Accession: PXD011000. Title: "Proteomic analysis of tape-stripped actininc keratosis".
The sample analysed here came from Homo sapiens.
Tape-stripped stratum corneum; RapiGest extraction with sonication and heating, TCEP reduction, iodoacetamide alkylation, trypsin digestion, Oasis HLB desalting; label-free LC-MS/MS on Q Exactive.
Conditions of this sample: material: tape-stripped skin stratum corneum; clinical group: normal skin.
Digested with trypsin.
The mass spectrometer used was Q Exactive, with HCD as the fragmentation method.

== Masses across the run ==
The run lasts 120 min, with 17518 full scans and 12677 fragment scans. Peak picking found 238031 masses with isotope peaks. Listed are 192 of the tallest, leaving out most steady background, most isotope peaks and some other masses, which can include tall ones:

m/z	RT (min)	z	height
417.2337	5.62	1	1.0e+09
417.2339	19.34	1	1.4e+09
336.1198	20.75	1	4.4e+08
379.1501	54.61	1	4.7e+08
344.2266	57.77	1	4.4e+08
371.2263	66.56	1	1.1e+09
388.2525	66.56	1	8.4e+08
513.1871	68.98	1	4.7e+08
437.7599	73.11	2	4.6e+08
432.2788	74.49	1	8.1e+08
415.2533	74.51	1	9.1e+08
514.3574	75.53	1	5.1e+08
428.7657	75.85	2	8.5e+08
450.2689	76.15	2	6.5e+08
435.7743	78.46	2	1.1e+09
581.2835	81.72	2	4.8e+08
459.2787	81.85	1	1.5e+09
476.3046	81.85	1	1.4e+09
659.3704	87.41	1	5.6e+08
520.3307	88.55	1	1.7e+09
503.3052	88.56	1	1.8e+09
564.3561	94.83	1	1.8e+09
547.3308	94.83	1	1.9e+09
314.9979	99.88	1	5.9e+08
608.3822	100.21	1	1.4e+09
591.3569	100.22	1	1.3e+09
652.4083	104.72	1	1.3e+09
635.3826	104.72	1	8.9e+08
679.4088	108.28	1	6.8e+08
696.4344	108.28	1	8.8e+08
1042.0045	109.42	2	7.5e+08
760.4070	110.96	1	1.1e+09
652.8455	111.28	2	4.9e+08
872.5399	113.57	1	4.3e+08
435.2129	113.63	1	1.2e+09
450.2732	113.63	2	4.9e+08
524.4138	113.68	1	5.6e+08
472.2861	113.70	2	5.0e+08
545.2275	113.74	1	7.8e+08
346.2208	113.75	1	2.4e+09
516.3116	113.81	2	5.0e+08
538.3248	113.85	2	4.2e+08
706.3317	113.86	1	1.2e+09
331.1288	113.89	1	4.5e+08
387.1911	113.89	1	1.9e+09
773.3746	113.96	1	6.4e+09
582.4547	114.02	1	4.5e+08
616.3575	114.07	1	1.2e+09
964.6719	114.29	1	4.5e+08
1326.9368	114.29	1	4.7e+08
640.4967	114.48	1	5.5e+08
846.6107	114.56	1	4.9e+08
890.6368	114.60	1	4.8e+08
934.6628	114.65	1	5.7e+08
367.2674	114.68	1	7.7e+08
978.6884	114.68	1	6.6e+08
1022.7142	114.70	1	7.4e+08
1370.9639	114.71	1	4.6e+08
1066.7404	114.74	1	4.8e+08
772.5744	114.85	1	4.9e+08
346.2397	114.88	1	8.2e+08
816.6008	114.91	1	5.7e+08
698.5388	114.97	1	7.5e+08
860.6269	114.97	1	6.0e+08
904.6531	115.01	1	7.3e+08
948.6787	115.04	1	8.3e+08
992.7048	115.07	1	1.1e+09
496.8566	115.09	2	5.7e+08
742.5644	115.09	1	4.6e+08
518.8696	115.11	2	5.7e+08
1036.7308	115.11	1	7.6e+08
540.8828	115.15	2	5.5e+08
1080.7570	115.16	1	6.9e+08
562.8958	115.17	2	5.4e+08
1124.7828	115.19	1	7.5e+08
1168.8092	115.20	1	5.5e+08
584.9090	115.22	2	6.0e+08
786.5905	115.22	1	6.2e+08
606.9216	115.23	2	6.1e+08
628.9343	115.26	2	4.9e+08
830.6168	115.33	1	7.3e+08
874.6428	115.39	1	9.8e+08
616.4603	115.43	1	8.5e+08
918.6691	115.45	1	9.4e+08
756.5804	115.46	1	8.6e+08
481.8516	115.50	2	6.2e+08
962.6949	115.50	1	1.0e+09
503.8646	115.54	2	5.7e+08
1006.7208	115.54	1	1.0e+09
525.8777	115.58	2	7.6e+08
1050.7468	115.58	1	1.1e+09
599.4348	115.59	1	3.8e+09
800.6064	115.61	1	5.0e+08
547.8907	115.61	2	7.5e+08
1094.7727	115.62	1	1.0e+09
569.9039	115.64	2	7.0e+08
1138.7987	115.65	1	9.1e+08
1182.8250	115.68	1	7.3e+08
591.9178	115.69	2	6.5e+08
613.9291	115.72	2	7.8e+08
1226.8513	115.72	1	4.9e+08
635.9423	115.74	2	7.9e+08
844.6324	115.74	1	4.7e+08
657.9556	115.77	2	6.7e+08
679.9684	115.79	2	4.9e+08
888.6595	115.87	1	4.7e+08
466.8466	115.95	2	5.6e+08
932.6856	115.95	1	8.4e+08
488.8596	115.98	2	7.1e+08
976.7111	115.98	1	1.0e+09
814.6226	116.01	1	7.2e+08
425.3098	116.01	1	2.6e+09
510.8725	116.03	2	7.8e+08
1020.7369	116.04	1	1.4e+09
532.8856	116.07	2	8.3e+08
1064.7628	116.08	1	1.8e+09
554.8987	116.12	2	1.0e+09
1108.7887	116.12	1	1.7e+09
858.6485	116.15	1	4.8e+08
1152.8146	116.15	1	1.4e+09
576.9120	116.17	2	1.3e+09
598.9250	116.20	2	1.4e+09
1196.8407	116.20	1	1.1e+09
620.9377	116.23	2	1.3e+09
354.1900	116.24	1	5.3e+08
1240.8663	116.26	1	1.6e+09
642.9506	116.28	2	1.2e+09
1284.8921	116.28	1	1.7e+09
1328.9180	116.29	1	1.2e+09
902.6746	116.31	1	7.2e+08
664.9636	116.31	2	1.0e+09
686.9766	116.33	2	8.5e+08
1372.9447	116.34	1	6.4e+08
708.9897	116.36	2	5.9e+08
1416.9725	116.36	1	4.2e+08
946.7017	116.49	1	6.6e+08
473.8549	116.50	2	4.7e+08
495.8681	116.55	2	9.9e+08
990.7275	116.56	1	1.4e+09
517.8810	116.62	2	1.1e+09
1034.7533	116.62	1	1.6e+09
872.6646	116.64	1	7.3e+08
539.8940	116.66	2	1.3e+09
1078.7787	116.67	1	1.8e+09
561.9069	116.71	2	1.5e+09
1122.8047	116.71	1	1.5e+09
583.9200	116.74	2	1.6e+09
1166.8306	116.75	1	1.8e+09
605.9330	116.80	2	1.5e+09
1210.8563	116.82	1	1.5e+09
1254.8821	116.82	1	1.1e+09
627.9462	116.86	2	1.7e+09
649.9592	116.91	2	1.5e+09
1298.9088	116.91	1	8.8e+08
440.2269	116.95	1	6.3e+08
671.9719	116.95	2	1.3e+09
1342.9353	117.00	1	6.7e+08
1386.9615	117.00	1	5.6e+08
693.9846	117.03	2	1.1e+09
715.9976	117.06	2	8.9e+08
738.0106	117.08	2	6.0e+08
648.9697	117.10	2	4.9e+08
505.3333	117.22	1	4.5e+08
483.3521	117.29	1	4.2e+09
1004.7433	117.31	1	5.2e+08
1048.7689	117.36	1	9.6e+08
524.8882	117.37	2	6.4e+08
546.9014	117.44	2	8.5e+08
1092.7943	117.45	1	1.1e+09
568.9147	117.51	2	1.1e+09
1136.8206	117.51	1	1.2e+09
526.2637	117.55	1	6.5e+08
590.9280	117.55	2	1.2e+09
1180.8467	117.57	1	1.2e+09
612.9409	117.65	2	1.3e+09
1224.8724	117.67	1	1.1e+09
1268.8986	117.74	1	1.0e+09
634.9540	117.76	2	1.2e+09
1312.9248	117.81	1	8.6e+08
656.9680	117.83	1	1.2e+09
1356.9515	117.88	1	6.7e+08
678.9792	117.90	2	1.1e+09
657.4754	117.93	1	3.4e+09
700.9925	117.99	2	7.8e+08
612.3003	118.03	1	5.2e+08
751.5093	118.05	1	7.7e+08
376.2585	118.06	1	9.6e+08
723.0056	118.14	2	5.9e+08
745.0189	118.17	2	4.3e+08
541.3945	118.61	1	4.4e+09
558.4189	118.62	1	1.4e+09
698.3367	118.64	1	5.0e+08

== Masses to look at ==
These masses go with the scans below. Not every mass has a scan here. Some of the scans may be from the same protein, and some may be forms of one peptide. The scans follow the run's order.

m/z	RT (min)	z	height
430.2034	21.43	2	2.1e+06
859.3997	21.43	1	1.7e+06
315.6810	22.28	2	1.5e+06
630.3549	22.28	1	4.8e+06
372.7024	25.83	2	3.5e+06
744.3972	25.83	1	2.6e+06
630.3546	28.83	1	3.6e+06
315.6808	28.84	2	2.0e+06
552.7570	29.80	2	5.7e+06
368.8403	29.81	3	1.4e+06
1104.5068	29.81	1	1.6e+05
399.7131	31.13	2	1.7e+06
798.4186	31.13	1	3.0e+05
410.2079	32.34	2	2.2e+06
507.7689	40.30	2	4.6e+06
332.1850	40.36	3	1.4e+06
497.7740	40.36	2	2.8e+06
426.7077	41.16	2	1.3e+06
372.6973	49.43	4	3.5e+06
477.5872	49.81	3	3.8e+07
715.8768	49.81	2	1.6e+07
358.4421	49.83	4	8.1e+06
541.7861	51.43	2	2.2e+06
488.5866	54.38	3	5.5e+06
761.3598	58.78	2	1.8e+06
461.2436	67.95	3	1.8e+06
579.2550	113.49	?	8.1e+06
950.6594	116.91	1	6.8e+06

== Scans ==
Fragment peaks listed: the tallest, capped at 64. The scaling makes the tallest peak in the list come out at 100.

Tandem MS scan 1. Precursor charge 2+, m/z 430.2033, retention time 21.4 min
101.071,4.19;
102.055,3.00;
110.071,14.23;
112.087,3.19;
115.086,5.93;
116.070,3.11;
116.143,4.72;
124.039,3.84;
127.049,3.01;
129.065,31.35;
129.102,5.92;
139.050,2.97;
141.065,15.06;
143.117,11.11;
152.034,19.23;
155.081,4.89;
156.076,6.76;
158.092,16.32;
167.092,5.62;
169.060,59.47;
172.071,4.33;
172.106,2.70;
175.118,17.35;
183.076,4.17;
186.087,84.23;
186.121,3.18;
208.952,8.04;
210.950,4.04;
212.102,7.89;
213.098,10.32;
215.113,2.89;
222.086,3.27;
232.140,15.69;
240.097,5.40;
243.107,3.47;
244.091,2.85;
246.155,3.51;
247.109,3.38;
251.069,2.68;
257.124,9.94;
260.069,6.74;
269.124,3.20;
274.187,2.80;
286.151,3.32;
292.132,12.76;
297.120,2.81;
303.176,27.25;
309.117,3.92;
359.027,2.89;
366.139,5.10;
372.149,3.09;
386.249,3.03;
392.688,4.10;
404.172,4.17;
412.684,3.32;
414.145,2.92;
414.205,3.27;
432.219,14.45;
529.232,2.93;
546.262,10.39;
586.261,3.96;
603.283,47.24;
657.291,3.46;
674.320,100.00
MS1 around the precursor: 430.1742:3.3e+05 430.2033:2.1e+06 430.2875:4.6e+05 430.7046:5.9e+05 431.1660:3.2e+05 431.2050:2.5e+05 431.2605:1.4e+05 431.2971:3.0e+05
Peptide call: GQAGNEAGR (prob. 99%)
From: Suprabasin (SBSN, Q6UWP8)
Ion assignments:
- 175.12: y1
- 232.14: y2
- 303.18: y3
- 432.22: y4
- 546.26: y5
- 603.28: y6
- 674.32: y7
- 186.09: b2
- 257.12: b3
- 215.11: y2-NH3
- 286.15: y3-NH3
- 414.21: y4-H2O
- 529.23: y5-NH3
- 586.26: y6-NH3
- 657.29: y7-NH3
- 392.69: y8-H2O 2+
- 169.06: b2-NH3
- 240.10: b3-NH3
- 297.12: b4-NH3
- 158.09: a2
- 129.07: AG internal
- 172.07: GN internal
- 243.11: AGN internal
- 244.09: NE internal
- 372.15: AGNE internal
- 101.07: Q immonium
- 102.06: E immonium
- 112.09: R-NH3 immonium

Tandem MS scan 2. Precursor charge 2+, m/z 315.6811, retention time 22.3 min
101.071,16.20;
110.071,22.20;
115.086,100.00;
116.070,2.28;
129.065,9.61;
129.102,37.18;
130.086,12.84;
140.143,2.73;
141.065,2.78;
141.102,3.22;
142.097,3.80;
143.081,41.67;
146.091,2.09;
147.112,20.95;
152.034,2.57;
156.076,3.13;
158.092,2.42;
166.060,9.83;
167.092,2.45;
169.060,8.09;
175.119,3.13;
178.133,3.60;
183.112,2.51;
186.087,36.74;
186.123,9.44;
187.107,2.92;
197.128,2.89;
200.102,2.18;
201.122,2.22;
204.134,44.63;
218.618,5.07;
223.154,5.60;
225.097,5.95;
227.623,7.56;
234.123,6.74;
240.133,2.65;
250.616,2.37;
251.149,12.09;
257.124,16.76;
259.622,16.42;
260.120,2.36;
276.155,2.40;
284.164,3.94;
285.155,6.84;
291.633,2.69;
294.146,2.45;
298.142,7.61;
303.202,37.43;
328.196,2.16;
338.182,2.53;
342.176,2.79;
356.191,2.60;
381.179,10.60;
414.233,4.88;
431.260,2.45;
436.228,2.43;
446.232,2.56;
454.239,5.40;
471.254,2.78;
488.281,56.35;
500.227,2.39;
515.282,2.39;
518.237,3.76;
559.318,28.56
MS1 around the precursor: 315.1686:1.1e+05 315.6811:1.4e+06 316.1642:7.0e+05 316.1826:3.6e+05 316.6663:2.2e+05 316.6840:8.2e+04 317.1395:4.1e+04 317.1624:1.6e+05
Peptide call: AAGQVGK (prob. 99%)
From: Suprabasin (SBSN, Q6UWP8)
Ion assignments:
- 147.11: y1
- 204.13: y2
- 303.20: y3
- 431.26: y4
- 488.28: y5
- 559.32: y6
- 143.08: b2
- 200.10: b3
- 129.10: y1-H2O
- 130.09: y1-NH3
- 186.12: y2-H2O
- 187.11: y2-NH3
- 414.23: y4-NH3
- 471.25: y5-NH3
- 115.09: a2
- 129.07: AG internal
- 158.09: GQ-CO internal
- 186.09: GQ internal
- 257.12: AGQ internal
- 285.16: GQV internal
- 342.18: GQVG internal
- 356.19: AGQV internal
- 101.07: Q immonium

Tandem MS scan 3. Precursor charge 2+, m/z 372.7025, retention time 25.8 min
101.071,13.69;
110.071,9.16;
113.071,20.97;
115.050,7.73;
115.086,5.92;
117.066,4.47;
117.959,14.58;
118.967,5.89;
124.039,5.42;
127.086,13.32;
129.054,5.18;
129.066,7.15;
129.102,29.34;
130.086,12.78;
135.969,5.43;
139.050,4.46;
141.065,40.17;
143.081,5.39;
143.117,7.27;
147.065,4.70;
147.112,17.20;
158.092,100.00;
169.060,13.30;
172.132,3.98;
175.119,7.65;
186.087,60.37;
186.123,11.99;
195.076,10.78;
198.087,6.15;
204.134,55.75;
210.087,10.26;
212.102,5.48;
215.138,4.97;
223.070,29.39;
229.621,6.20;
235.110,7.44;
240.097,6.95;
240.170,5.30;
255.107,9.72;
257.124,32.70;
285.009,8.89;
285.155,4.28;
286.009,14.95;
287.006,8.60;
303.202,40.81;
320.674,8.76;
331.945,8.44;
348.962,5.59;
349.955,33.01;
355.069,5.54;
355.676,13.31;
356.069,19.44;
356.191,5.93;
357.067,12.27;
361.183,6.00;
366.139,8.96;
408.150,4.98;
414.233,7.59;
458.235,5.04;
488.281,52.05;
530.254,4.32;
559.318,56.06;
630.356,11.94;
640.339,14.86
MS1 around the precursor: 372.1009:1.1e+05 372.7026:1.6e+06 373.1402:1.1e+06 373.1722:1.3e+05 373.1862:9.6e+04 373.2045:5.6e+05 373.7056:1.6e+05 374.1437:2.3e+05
Against scan 2, the neutral mass is about 114.04 Da heavier. The peaks in common include scan 2's y1, y2, y3, y5 and y6. Moved by the same mass: scan 2's b2 to 257.12 (b3 here).
Peptide call: NAAGQVGK (prob. 99%)
From: Suprabasin (SBSN, Q6UWP8)
Ion assignments:
- 147.11: y1
- 204.13: y2
- 303.20: y3
- 488.28: y5
- 559.32: y6
- 630.36: y7
- 186.09: b2
- 257.12: b3
- 129.10: y1-H2O
- 130.09: y1-NH3
- 186.12: y2-H2O
- 414.23: y4-NH3
- 169.06: b2-NH3
- 240.10: b3-NH3
- 158.09: a2
- 115.09: AA-CO internal
- 129.07: AG internal
- 143.08: AA internal
- 285.16: GQV internal
- 356.19: AGQV internal
- 101.07: Q immonium

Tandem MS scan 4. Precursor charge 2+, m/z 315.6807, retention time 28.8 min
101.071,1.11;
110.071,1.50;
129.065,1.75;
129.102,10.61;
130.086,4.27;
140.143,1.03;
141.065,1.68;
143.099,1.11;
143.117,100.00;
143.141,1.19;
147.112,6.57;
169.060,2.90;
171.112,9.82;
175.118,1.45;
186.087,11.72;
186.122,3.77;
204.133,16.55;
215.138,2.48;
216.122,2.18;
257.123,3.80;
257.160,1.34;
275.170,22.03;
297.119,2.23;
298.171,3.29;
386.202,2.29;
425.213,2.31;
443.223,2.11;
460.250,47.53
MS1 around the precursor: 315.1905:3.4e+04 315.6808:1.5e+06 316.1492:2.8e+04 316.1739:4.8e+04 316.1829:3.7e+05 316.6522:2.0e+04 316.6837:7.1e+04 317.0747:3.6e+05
Peptide call: GIGQAGK (prob. 90%); GLGQAGK (prob. 10%)
From: Suprabasin (SBSN, Q6UWP8) (or a close relative)
Ion assignments (top candidate):
- 147.11: y1
- 204.13: y2
- 275.17: y3
- 460.25: y5
- 171.11: b2
- 129.10: y1-H2O
- 130.09: y1-NH3
- 186.12: y2-H2O
- 257.16: y3-H2O
- 386.20: y4-NH3
- 443.22: y5-NH3
- 143.12: a2
- 129.07: AG internal
- 186.09: GQ internal
- 257.12: GQA internal
- 101.07: Q immonium

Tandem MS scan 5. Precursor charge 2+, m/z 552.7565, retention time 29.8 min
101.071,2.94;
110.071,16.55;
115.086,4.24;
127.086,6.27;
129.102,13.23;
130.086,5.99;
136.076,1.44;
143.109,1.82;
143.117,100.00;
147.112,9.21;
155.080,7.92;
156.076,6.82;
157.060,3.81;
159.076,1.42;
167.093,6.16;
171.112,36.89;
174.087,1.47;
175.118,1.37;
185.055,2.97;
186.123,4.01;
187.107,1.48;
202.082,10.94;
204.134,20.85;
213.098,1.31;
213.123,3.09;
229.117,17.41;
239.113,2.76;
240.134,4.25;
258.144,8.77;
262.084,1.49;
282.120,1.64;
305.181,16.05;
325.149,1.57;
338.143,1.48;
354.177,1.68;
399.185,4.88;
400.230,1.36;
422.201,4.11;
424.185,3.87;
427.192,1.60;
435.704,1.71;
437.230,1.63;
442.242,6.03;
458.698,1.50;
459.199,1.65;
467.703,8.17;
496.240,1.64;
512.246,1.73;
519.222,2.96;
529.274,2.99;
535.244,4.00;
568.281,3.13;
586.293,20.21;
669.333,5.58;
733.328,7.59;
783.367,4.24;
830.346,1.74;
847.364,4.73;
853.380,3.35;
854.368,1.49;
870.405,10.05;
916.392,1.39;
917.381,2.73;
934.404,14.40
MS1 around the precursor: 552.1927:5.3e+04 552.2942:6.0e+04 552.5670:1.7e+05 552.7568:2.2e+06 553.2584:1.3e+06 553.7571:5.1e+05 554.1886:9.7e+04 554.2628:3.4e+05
Peptide call: GLSNM(ox)GSHTGK (prob. 99%)
From: Suprabasin (SBSN, Q6UWP8)
Ion assignments:
- 147.11: y1
- 204.13: y2
- 305.18: y3
- 442.24: y4
- 529.27: y5
- 586.29: y6
- 733.33: y7
- 847.36: y8
- 424.19: y8 2+
- 934.40: y9
- 467.70: y9 2+
- 171.11: b2
- 258.14: b3
- 519.22: b5
- 129.10: y1-H2O
- 130.09: y1-NH3
- 186.12: y2-H2O
- 187.11: y2-NH3
- 512.25: y5-NH3
- 568.28: y6-H2O
- 669.33: y7-CH4SO
- 783.37: y8-CH4SO
- 830.35: y8-NH3
- 870.41: y9-CH4SO
- 916.39: y9-H2O
- 917.38: y9-NH3
- 435.70: y9-CH4SO 2+
- 458.70: y9-H2O 2+
- 240.13: b3-H2O
- 354.18: b4-H2O
- 143.12: a2
- 159.08: TG internal
- 174.09: SN-CO internal
- 202.08: SN internal
- 239.11: HT internal
- 262.08: NM(ox) internal
- 282.12: GSH internal
- 110.07: H immonium
- 459.20: y9-H2O 2+ M+1

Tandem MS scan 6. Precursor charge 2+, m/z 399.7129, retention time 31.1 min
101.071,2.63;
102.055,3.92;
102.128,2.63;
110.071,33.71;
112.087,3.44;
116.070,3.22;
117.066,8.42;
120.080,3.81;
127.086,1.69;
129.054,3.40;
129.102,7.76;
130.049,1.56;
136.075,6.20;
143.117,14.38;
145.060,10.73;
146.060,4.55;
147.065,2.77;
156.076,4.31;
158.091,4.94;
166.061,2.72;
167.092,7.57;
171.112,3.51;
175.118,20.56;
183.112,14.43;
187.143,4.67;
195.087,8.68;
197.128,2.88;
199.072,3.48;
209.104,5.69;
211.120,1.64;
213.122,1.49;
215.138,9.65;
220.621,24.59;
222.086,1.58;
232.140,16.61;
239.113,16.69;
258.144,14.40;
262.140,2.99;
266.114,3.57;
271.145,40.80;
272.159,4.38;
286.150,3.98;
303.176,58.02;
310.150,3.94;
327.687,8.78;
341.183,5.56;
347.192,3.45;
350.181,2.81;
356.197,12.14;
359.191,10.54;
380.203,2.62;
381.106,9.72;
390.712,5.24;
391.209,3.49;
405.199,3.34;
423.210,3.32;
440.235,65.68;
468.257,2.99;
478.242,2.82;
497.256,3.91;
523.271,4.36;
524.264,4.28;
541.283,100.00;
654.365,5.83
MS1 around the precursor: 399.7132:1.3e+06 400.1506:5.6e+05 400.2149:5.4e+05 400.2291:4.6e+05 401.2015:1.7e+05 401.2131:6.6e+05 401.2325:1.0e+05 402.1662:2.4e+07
Peptide call: SGITHAGR (prob. 99%)
From: Suprabasin (SBSN, Q6UWP8)
Ion assignments:
- 175.12: y1
- 232.14: y2
- 303.18: y3
- 440.24: y4
- 220.62: y4 2+
- 541.28: y5
- 271.15: y5 2+
- 654.37: y6
- 327.69: y6 2+
- 356.20: y7 2+
- 145.06: b2
- 258.14: b3
- 359.19: b4
- 158.09: y1-NH3
- 286.15: y3-NH3
- 423.21: y4-NH3
- 523.27: y5-H2O
- 262.14: y5-H2O 2+
- 347.19: y7-H2O 2+
- 341.18: b4-H2O
- 478.24: b5-H2O
- 117.07: a2
- 390.71: parent-H2O 2+
- 143.12: GI-CO internal
- 171.11: GI internal
- 187.14: IT-CO internal
- 197.13: IT-H2O internal
- 209.10: HA internal
- 211.12: TH-CO internal
- 215.14: IT internal
- 239.11: TH internal
- 272.16: GIT internal
- 310.15: THA internal
- 110.07: H immonium
- 112.09: R-NH3 immonium

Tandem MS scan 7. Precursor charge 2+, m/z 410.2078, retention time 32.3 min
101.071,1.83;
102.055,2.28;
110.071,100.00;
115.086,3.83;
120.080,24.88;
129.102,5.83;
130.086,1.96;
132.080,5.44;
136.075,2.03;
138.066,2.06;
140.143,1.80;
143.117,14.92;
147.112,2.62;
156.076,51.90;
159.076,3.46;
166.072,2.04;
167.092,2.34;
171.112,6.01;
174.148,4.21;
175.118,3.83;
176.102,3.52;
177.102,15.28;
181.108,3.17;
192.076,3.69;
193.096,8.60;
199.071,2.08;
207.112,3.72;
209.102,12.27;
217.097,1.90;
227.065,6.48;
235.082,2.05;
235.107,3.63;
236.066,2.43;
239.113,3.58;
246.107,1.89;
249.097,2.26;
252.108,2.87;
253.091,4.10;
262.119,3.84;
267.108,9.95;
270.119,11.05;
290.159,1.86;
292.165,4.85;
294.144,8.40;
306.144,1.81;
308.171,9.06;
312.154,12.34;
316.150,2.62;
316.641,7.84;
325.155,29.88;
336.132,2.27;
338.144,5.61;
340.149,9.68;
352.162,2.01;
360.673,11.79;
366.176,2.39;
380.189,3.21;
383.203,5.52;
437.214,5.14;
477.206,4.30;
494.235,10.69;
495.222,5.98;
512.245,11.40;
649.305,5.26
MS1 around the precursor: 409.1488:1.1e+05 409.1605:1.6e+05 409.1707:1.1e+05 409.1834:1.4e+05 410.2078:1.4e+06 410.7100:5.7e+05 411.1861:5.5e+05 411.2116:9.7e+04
Peptide call: VAHEINH (prob. 99%)
From: Suprabasin (SBSN, Q6UWP8)
Ion assignments:
- 156.08: y1
- 270.12: y2
- 383.20: y3
- 512.25: y4
- 649.31: y5
- 325.16: y5 2+
- 360.67: y6 2+
- 171.11: b2
- 308.17: b3
- 437.21: b4
- 138.07: y1-H2O
- 252.11: y2-H2O
- 253.09: y2-NH3
- 366.18: y3-NH3
- 494.24: y4-H2O
- 495.22: y4-NH3
- 316.15: y5-H2O 2+
- 316.64: y5-NH3 2+
- 352.16: y6-NH3 2+
- 290.16: b3-H2O
- 143.12: a2
- 181.11: AH-CO internal
- 209.10: AH internal
- 239.11: HE-CO internal
- 249.10: HE-H2O internal
- 267.11: HE internal
- 338.14: AHE internal
- 380.19: HEI internal
- 102.06: E immonium
- 110.07: H immonium

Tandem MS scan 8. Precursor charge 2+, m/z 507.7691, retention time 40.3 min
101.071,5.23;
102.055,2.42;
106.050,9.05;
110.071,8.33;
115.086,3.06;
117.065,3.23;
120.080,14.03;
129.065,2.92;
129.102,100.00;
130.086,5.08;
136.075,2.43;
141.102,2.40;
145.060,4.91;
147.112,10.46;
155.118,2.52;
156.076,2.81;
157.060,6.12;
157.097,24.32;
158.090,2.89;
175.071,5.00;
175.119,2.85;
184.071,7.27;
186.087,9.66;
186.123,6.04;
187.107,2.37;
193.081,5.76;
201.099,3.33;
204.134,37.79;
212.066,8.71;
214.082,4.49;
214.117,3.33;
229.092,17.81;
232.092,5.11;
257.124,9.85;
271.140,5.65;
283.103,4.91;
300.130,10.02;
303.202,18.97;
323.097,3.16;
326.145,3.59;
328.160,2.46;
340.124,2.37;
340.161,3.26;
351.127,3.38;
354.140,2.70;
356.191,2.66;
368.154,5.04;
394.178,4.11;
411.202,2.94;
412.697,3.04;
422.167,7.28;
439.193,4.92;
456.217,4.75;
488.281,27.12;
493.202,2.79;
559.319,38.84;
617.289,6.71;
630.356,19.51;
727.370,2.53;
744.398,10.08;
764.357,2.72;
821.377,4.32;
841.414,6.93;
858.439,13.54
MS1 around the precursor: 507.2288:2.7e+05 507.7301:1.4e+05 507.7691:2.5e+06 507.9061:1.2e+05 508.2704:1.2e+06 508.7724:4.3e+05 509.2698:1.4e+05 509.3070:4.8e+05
Relative to scan 3, the neutral mass is about 270.13 Da heavier. The peaks in common include that scan's y1, y2, y3, y5, y6 and y7. Moved by the same mass: scan 3's b2 to 456.22 (b5 here).
Peptide call: GVNNAAGQVGK (prob. 99%)
From: Suprabasin (SBSN, Q6UWP8)
Ion assignments:
- 147.11: y1
- 204.13: y2
- 303.20: y3
- 488.28: y5
- 559.32: y6
- 630.36: y7
- 744.40: y8
- 858.44: y9
- 157.10: b2
- 271.14: b3
- 456.22: b5
- 130.09: y1-NH3
- 186.12: y2-H2O
- 187.11: y2-NH3
- 727.37: y8-NH3
- 841.41: y9-NH3
- 368.15: b4-NH3
- 439.19: b5-NH3
- 129.10: a2
- 129.07: AG internal
- 158.09: NA-CO internal
- 186.09: NA internal
- 201.10: NN-CO internal
- 214.12: VN internal
- 229.09: NN internal
- 257.12: NAA internal
- 300.13: NNA internal
- 328.16: VNN internal
- 356.19: AGQV internal
- 101.07: Q immonium

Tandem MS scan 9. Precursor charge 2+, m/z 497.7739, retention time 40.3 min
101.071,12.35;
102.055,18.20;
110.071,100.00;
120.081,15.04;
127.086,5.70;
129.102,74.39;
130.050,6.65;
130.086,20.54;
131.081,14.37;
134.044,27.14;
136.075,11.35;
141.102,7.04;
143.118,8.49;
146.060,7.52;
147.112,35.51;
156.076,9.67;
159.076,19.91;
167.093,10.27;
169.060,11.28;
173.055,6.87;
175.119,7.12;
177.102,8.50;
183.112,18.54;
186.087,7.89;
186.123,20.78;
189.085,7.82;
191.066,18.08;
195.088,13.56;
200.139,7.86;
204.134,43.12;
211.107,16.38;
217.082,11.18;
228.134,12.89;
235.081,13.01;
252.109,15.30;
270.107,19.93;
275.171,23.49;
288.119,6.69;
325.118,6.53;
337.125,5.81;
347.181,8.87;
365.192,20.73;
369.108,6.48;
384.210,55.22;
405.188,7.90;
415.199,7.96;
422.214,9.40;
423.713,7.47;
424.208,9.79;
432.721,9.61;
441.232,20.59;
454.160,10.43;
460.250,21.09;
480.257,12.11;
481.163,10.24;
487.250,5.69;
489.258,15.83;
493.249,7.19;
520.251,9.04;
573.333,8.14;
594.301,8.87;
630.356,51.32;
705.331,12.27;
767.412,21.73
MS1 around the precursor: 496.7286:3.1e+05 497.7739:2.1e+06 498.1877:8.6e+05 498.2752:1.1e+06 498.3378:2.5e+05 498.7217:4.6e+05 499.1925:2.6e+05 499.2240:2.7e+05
Relative to scan 4, this peptide measures about 364.19 Da heavier. The peaks in common include that scan's y1, y2, y3 and y5.
Peptide call: INHGIGQAGK (prob. 99%)
From: Suprabasin (SBSN, Q6UWP8)
Ion assignments:
- 147.11: y1
- 204.13: y2
- 275.17: y3
- 460.25: y5
- 573.33: y6
- 630.36: y7
- 767.41: y8
- 384.21: y8 2+
- 441.23: y9 2+
- 228.13: b2
- 365.19: b3
- 422.21: b4
- 129.10: y1-H2O
- 130.09: y1-NH3
- 186.12: y2-H2O
- 432.72: y9-NH3 2+
- 211.11: b2-NH3
- 347.18: b3-H2O
- 405.19: b4-NH3
- 200.14: a2
- 489.26: parent-NH3 2+
- 167.09: HG-CO internal
- 186.09: GQ internal
- 195.09: HG internal
- 252.11: NH internal
- 101.07: Q immonium
- 110.07: H immonium

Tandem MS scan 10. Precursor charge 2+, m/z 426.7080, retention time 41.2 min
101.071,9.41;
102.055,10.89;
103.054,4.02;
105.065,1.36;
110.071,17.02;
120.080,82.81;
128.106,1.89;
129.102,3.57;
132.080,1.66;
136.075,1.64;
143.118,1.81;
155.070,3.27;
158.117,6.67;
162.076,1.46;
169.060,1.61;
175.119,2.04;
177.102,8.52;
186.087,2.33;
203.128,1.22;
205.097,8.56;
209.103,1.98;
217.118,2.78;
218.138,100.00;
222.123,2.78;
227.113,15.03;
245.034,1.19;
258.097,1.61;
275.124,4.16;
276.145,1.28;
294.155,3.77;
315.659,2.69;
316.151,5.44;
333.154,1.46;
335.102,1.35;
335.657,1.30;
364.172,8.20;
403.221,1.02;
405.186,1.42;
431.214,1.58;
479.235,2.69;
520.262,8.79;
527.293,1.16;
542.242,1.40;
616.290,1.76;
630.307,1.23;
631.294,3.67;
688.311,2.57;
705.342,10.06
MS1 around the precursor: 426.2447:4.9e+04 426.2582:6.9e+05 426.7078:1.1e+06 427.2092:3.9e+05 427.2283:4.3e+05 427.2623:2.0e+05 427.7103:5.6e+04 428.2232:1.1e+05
Peptide call: FGQGVHHA (prob. 98%)
From: Suprabasin (SBSN, Q6UWP8)
Ion assignments:
- 227.11: y2
- 364.17: y3
- 520.26: y5
- 705.34: y7
- 205.10: b2
- 333.15: b3
- 209.10: y2-H2O
- 631.29: y6-NH3
- 316.15: y6-NH3 2+
- 688.31: y7-NH3
- 177.10: a2
- 186.09: GQ internal
- 275.12: HH internal
- 294.16: GVH internal
- 431.21: GVHH internal
- 101.07: Q immonium
- 110.07: H immonium
- 120.08: F immonium

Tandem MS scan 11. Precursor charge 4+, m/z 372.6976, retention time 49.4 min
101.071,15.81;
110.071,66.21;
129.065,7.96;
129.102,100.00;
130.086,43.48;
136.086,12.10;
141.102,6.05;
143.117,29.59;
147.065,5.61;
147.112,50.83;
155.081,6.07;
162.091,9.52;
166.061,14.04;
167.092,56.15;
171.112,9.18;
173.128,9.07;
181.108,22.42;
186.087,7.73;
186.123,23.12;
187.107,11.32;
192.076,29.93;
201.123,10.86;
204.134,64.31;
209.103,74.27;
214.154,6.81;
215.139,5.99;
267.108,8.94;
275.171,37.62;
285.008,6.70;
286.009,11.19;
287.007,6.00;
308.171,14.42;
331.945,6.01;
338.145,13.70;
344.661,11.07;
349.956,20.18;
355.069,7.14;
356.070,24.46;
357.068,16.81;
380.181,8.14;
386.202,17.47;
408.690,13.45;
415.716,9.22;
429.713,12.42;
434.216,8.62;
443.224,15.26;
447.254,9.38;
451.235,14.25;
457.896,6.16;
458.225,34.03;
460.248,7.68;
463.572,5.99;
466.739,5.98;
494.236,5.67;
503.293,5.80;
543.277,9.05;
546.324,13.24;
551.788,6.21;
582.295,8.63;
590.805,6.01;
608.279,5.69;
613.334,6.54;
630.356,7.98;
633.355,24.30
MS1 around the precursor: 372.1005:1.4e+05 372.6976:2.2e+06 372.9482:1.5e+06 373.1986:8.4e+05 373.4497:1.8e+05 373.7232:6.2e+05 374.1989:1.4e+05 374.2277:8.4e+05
Peptide call: VAHE(cam)INHGIGQAGK (prob. 30%); VAHEINH(cam)GIGQAGK (prob. 30%); (cam)-VAHEINHGIGQAGK (prob. 10%); something unlisted (prob. 30%)
From: Suprabasin (SBSN, Q6UWP8), if the peptide is right
Ion assignments (top candidate):
- 147.11: y1
- 204.13: y2
- 275.17: y3
- 460.25: y5
- 630.36: y7
- 590.81: y11 2+
- 463.57: y13 3+
- 171.11: b2
- 308.17: b3
- 494.24: b4
- 429.71: b7 2+
- 458.23: b8 2+
- 543.28: b10 2+
- 129.10: y1-H2O
- 130.09: y1-NH3
- 186.12: y2-H2O
- 187.11: y2-NH3
- 386.20: y4-NH3
- 443.22: y5-NH3
- 613.33: y7-NH3
- 582.30: y11-NH3 2+
- 143.12: a2
- 129.07: AG internal
- 181.11: AH-CO internal
- 186.09: GQ internal
- 209.10: AH internal
- 101.07: Q immonium
- 110.07: H immonium

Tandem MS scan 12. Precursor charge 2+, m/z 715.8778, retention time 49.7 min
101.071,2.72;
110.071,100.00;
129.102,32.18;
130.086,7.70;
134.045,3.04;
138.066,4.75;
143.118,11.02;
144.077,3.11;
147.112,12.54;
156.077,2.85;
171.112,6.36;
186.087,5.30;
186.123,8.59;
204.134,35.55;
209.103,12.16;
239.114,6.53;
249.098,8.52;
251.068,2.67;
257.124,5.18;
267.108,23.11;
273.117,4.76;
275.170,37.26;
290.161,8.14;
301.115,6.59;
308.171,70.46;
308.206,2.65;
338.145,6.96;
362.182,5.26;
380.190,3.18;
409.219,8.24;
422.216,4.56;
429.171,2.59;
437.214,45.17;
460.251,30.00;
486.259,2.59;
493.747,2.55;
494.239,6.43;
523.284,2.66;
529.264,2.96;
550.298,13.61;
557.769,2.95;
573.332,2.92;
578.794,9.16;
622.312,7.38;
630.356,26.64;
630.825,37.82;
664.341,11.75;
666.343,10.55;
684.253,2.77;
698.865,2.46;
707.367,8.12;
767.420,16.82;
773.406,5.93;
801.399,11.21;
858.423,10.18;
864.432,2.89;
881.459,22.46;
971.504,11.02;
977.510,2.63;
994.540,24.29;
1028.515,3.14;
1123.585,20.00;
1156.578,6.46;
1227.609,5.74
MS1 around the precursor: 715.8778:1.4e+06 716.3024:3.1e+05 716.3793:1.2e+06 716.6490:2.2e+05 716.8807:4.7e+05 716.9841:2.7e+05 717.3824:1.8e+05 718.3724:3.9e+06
Relative to scan 9, the neutral mass is about 436.21 Da heavier. Shared peaks include that scan's y1, y2, y3, y5, y6, y7 and y8. Moved by the same mass: that scan's b2 to 664.34 (b6 here), b3 to 801.40 (b7 here), b4 to 858.42 (b8 here).
Peptide call: VAHEINHGIGQAGK (prob. 99%)
From: Suprabasin (SBSN, Q6UWP8)
Ion assignments:
- 147.11: y1
- 204.13: y2
- 275.17: y3
- 460.25: y5
- 573.33: y6
- 630.36: y7
- 767.42: y8
- 881.46: y9
- 994.54: y10
- 1123.59: y11
- 630.83: y12 2+
- 666.34: y13 2+
- 171.11: b2
- 308.17: b3
- 437.21: b4
- 550.30: b5
- 664.34: b6
- 801.40: b7
- 858.42: b8
- 971.50: b9
- 486.26: b9 2+
- 1028.52: b10
- 1156.58: b11
- 578.79: b11 2+
- 1227.61: b12
- 129.10: y1-H2O
- 130.09: y1-NH3
- 186.12: y2-H2O
- 864.43: y9-NH3
- 977.51: y10-NH3
- 622.31: y12-NH3 2+
- 290.16: b3-H2O
- 143.12: a2
- 409.22: a4
- 773.41: a7
- 707.37: parent-NH3 2+
- 186.09: GQ internal
- 209.10: AH internal
- 239.11: HE-CO internal
- 249.10: HE-H2O internal
- 257.12: GQA internal
- 267.11: HE internal
- 338.15: AHE internal
- 362.18: HEI-H2O internal
- 380.19: HEI internal
- 422.22: INHG internal
- 494.24: HEIN internal
- 101.07: Q immonium
- 110.07: H immonium

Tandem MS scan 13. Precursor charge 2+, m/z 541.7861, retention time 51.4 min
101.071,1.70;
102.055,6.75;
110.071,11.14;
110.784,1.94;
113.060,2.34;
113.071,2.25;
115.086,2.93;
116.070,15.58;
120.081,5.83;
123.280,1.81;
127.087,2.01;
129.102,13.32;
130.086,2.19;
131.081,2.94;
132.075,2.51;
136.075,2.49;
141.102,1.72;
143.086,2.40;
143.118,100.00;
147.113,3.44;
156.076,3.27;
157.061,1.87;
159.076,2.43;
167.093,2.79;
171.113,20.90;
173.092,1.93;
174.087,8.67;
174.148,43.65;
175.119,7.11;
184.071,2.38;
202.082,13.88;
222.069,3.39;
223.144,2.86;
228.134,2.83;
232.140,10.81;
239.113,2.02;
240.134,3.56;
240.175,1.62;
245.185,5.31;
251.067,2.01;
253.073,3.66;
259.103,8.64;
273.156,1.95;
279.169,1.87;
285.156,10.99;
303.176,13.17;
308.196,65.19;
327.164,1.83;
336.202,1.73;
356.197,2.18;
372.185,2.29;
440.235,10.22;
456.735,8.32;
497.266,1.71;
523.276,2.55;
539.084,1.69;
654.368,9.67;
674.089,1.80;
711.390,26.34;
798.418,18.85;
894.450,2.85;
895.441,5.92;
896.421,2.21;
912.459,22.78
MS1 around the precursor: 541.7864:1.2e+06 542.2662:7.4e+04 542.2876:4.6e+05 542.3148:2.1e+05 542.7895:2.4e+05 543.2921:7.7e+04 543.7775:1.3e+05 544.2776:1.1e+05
Against scan 6, this peptide measures about 284.15 Da heavier. Shared peaks include scan 6's y1, y2, y3, y4, y6 and y7 2+.
Peptide call: GINSGITHAGR (prob. 99%)
From: Suprabasin (SBSN, Q6UWP8)
Ion assignments:
- 175.12: y1
- 232.14: y2
- 303.18: y3
- 440.24: y4
- 654.37: y6
- 711.39: y7
- 356.20: y7 2+
- 798.42: y8
- 912.46: y9
- 456.74: y9 2+
- 171.11: b2
- 285.16: b3
- 372.19: b4
- 523.28: y5-H2O
- 894.45: y9-H2O
- 895.44: y9-NH3
- 143.12: a2
- 174.09: NS-CO internal
- 184.07: NS-H2O internal
- 202.08: NS internal
- 228.13: IN internal
- 239.11: TH internal
- 259.10: NSG internal
- 110.07: H immonium

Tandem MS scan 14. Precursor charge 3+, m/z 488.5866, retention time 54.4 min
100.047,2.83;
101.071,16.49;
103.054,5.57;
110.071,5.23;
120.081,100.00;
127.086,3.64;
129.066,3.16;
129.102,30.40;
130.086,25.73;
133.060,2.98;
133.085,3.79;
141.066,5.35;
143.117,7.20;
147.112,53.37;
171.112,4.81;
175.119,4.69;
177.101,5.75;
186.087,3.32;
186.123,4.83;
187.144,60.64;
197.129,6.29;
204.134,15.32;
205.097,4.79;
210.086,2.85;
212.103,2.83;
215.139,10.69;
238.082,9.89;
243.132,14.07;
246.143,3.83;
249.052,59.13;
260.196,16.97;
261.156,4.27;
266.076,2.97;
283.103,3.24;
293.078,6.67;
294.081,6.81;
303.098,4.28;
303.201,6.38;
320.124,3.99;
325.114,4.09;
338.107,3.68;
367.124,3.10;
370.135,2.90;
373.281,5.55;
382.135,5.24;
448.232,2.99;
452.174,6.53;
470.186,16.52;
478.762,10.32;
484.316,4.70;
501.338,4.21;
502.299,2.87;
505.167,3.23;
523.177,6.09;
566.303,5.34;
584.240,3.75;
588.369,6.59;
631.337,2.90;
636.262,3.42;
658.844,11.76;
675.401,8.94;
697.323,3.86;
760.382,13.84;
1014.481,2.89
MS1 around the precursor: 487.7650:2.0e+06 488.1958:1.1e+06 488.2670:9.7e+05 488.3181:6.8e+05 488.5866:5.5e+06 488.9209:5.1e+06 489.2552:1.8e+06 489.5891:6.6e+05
Peptide call: FGQGIHH(cam)AAGQVGK (prob. 20%); FGQGIH(cam)HAAGQVGK (prob. 15%); something unlisted (prob. 65%)
From: Suprabasin (SBSN, Q6UWP8), if the peptide is right
Ion assignments (top candidate):
- 147.11: y1
- 204.13: y2
- 303.20: y3
- 566.30: y11 2+
- 658.84: y13 2+
- 205.10: b2
- 129.10: y1-H2O
- 130.09: y1-NH3
- 186.12: y2-H2O
- 177.10: a2
- 101.07: Q immonium
- 110.07: H immonium
- 120.08: F immonium

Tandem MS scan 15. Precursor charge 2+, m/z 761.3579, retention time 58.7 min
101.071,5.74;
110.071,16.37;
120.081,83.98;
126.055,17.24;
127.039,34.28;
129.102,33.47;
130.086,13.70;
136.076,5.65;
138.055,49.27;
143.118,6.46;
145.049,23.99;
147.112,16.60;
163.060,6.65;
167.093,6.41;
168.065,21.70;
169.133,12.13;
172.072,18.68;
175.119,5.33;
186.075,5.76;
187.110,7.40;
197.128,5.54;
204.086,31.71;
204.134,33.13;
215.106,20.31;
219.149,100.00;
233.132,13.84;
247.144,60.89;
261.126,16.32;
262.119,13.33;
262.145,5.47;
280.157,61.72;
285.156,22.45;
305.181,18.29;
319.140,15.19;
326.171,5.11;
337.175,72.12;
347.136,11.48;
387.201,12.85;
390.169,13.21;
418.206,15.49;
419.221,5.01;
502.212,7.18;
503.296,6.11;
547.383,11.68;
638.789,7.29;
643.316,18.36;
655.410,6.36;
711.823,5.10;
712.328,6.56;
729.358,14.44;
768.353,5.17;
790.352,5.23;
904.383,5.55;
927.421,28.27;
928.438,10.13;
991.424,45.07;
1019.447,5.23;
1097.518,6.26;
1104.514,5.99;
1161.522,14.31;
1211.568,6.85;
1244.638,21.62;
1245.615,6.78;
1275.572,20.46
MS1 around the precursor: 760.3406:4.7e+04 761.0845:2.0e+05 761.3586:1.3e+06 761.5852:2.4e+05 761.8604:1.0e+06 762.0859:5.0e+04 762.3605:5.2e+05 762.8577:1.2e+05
Against scan 5, the neutral mass is about 417.20 Da heavier. Shared peaks include that scan's y1, y2 and y3.
Peptide call: VFNGLSNM(ox)GSH(cam)TGK (prob. 70%); something unlisted (prob. 30%)
From: Suprabasin (SBSN, Q6UWP8), if the peptide is right
Ion assignments:
- 147.11: y1
- 204.13: y2
- 305.18: y3
- 643.32: y6
- 790.35: y7
- 904.38: y8
- 991.42: y9
- 1104.51: y10
- 1161.52: y11
- 1275.57: y12
- 711.82: y13 2+
- 247.14: b2
- 418.21: b4
- 129.10: y1-H2O
- 130.09: y1-NH3
- 187.11: y2-NH3
- 927.42: y9-CH4SO
- 1211.57: y12-CH4SO
- 219.15: a2
- 729.36: parent-CH4SO 2+
- 172.07: NG internal
- 262.12: FN internal
- 285.16: NGL internal
- 319.14: FNG internal
- 110.07: H immonium
- 120.08: F immonium
- 712.33: y13 2+ M+1

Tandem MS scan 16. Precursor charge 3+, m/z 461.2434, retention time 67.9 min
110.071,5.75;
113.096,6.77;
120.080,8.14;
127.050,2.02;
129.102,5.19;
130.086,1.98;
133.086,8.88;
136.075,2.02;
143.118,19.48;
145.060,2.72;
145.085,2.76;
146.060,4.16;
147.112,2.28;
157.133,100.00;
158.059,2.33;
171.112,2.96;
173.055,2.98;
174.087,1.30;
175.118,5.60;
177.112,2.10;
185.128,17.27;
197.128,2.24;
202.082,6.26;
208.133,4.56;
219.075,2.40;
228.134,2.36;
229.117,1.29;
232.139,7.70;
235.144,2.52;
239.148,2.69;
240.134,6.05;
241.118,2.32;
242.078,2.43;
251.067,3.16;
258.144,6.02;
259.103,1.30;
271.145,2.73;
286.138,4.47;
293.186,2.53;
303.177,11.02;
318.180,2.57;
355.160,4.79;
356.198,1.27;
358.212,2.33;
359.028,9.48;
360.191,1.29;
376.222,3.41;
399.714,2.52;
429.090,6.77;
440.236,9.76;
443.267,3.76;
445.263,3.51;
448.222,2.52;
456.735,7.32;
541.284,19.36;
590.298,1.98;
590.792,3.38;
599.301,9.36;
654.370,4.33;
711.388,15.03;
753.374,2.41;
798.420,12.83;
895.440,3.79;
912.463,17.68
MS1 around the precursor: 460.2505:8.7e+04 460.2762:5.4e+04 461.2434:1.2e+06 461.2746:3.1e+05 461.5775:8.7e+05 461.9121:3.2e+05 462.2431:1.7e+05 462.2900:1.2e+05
Relative to scan 13, this peptide measures about 299.15 Da heavier. Recurring here: scan 13's y3, y4, y6, y7, y7 2+, y8, y9 and y9 2+.
Peptide call: ALDGINSGITHAGR (prob. 99%)
From: Suprabasin (SBSN, Q6UWP8)
Ion assignments:
- 175.12: y1
- 232.14: y2
- 303.18: y3
- 440.24: y4
- 541.28: y5
- 271.15: y5 2+
- 654.37: y6
- 711.39: y7
- 356.20: y7 2+
- 798.42: y8
- 399.71: y8 2+
- 912.46: y9
- 456.74: y9 2+
- 599.30: y12 2+
- 185.13: b2
- 895.44: y9-NH3
- 448.22: y9-NH3 2+
- 590.30: y12-H2O 2+
- 590.79: y12-NH3 2+
- 157.13: a2
- 127.05: SG-H2O internal
- 143.12: GI-CO internal
- 145.06: SG internal
- 171.11: GI internal
- 173.06: DG internal
- 174.09: NS-CO internal
- 202.08: NS internal
- 228.13: IN internal
- 229.12: LD internal
- 240.13: SGI-H2O internal
- 258.14: SGI internal
- 259.10: NSG internal
- 286.14: LDG internal
- 110.07: H immonium

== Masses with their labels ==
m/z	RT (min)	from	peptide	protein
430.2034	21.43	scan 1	GQAGNEAGR	SBSN
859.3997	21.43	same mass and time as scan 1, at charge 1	GQAGNEAGR	SBSN
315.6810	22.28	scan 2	AAGQVGK	SBSN
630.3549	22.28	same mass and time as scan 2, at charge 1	AAGQVGK	SBSN
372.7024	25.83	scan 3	NAAGQVGK	SBSN
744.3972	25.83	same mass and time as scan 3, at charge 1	NAAGQVGK	SBSN
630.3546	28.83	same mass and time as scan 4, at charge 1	GIGQAGK	SBSN (or a close relative)
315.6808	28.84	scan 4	GIGQAGK	SBSN (or a close relative)
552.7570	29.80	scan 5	GLSNM(ox)GSHTGK	SBSN
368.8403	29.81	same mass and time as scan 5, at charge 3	GLSNM(ox)GSHTGK	SBSN
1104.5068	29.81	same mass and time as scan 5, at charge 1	GLSNM(ox)GSHTGK	SBSN
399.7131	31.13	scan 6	SGITHAGR	SBSN
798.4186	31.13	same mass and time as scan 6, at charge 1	SGITHAGR	SBSN
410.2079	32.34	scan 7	VAHEINH	SBSN
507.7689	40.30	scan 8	GVNNAAGQVGK	SBSN
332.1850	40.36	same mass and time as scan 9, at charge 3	INHGIGQAGK	SBSN
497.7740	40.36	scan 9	INHGIGQAGK	SBSN
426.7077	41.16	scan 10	FGQGVHHA	SBSN
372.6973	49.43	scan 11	VAHE(cam)INHGIGQAGK (only a guess)	SBSN, if the peptide is right
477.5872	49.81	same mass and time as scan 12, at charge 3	VAHEINHGIGQAGK	SBSN
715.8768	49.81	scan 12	VAHEINHGIGQAGK	SBSN
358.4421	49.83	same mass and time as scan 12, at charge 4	VAHEINHGIGQAGK	SBSN
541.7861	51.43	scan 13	GINSGITHAGR	SBSN
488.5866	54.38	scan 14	FGQGIHH(cam)AAGQVGK (only a guess)	SBSN, if the peptide is right
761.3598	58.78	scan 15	VFNGLSNM(ox)GSH(cam)TGK (uncertain)	SBSN, if the peptide is right
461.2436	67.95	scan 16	ALDGINSGITHAGR	SBSN
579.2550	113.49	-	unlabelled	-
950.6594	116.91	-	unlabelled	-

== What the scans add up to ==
- Scans 1, 2, 3, 4, 5, 6, 7, 8, 9, 10, 12, 13 and 16: 13 peptides of Suprabasin (SBSN, Q6UWP8). These scans cover residues 50-63, 71-81, 97-110, 118-128 and 161-177 of its 590 residues. 1 of the peptides could also come from a close relative. Scans 11, 14 and 15 may belong here too.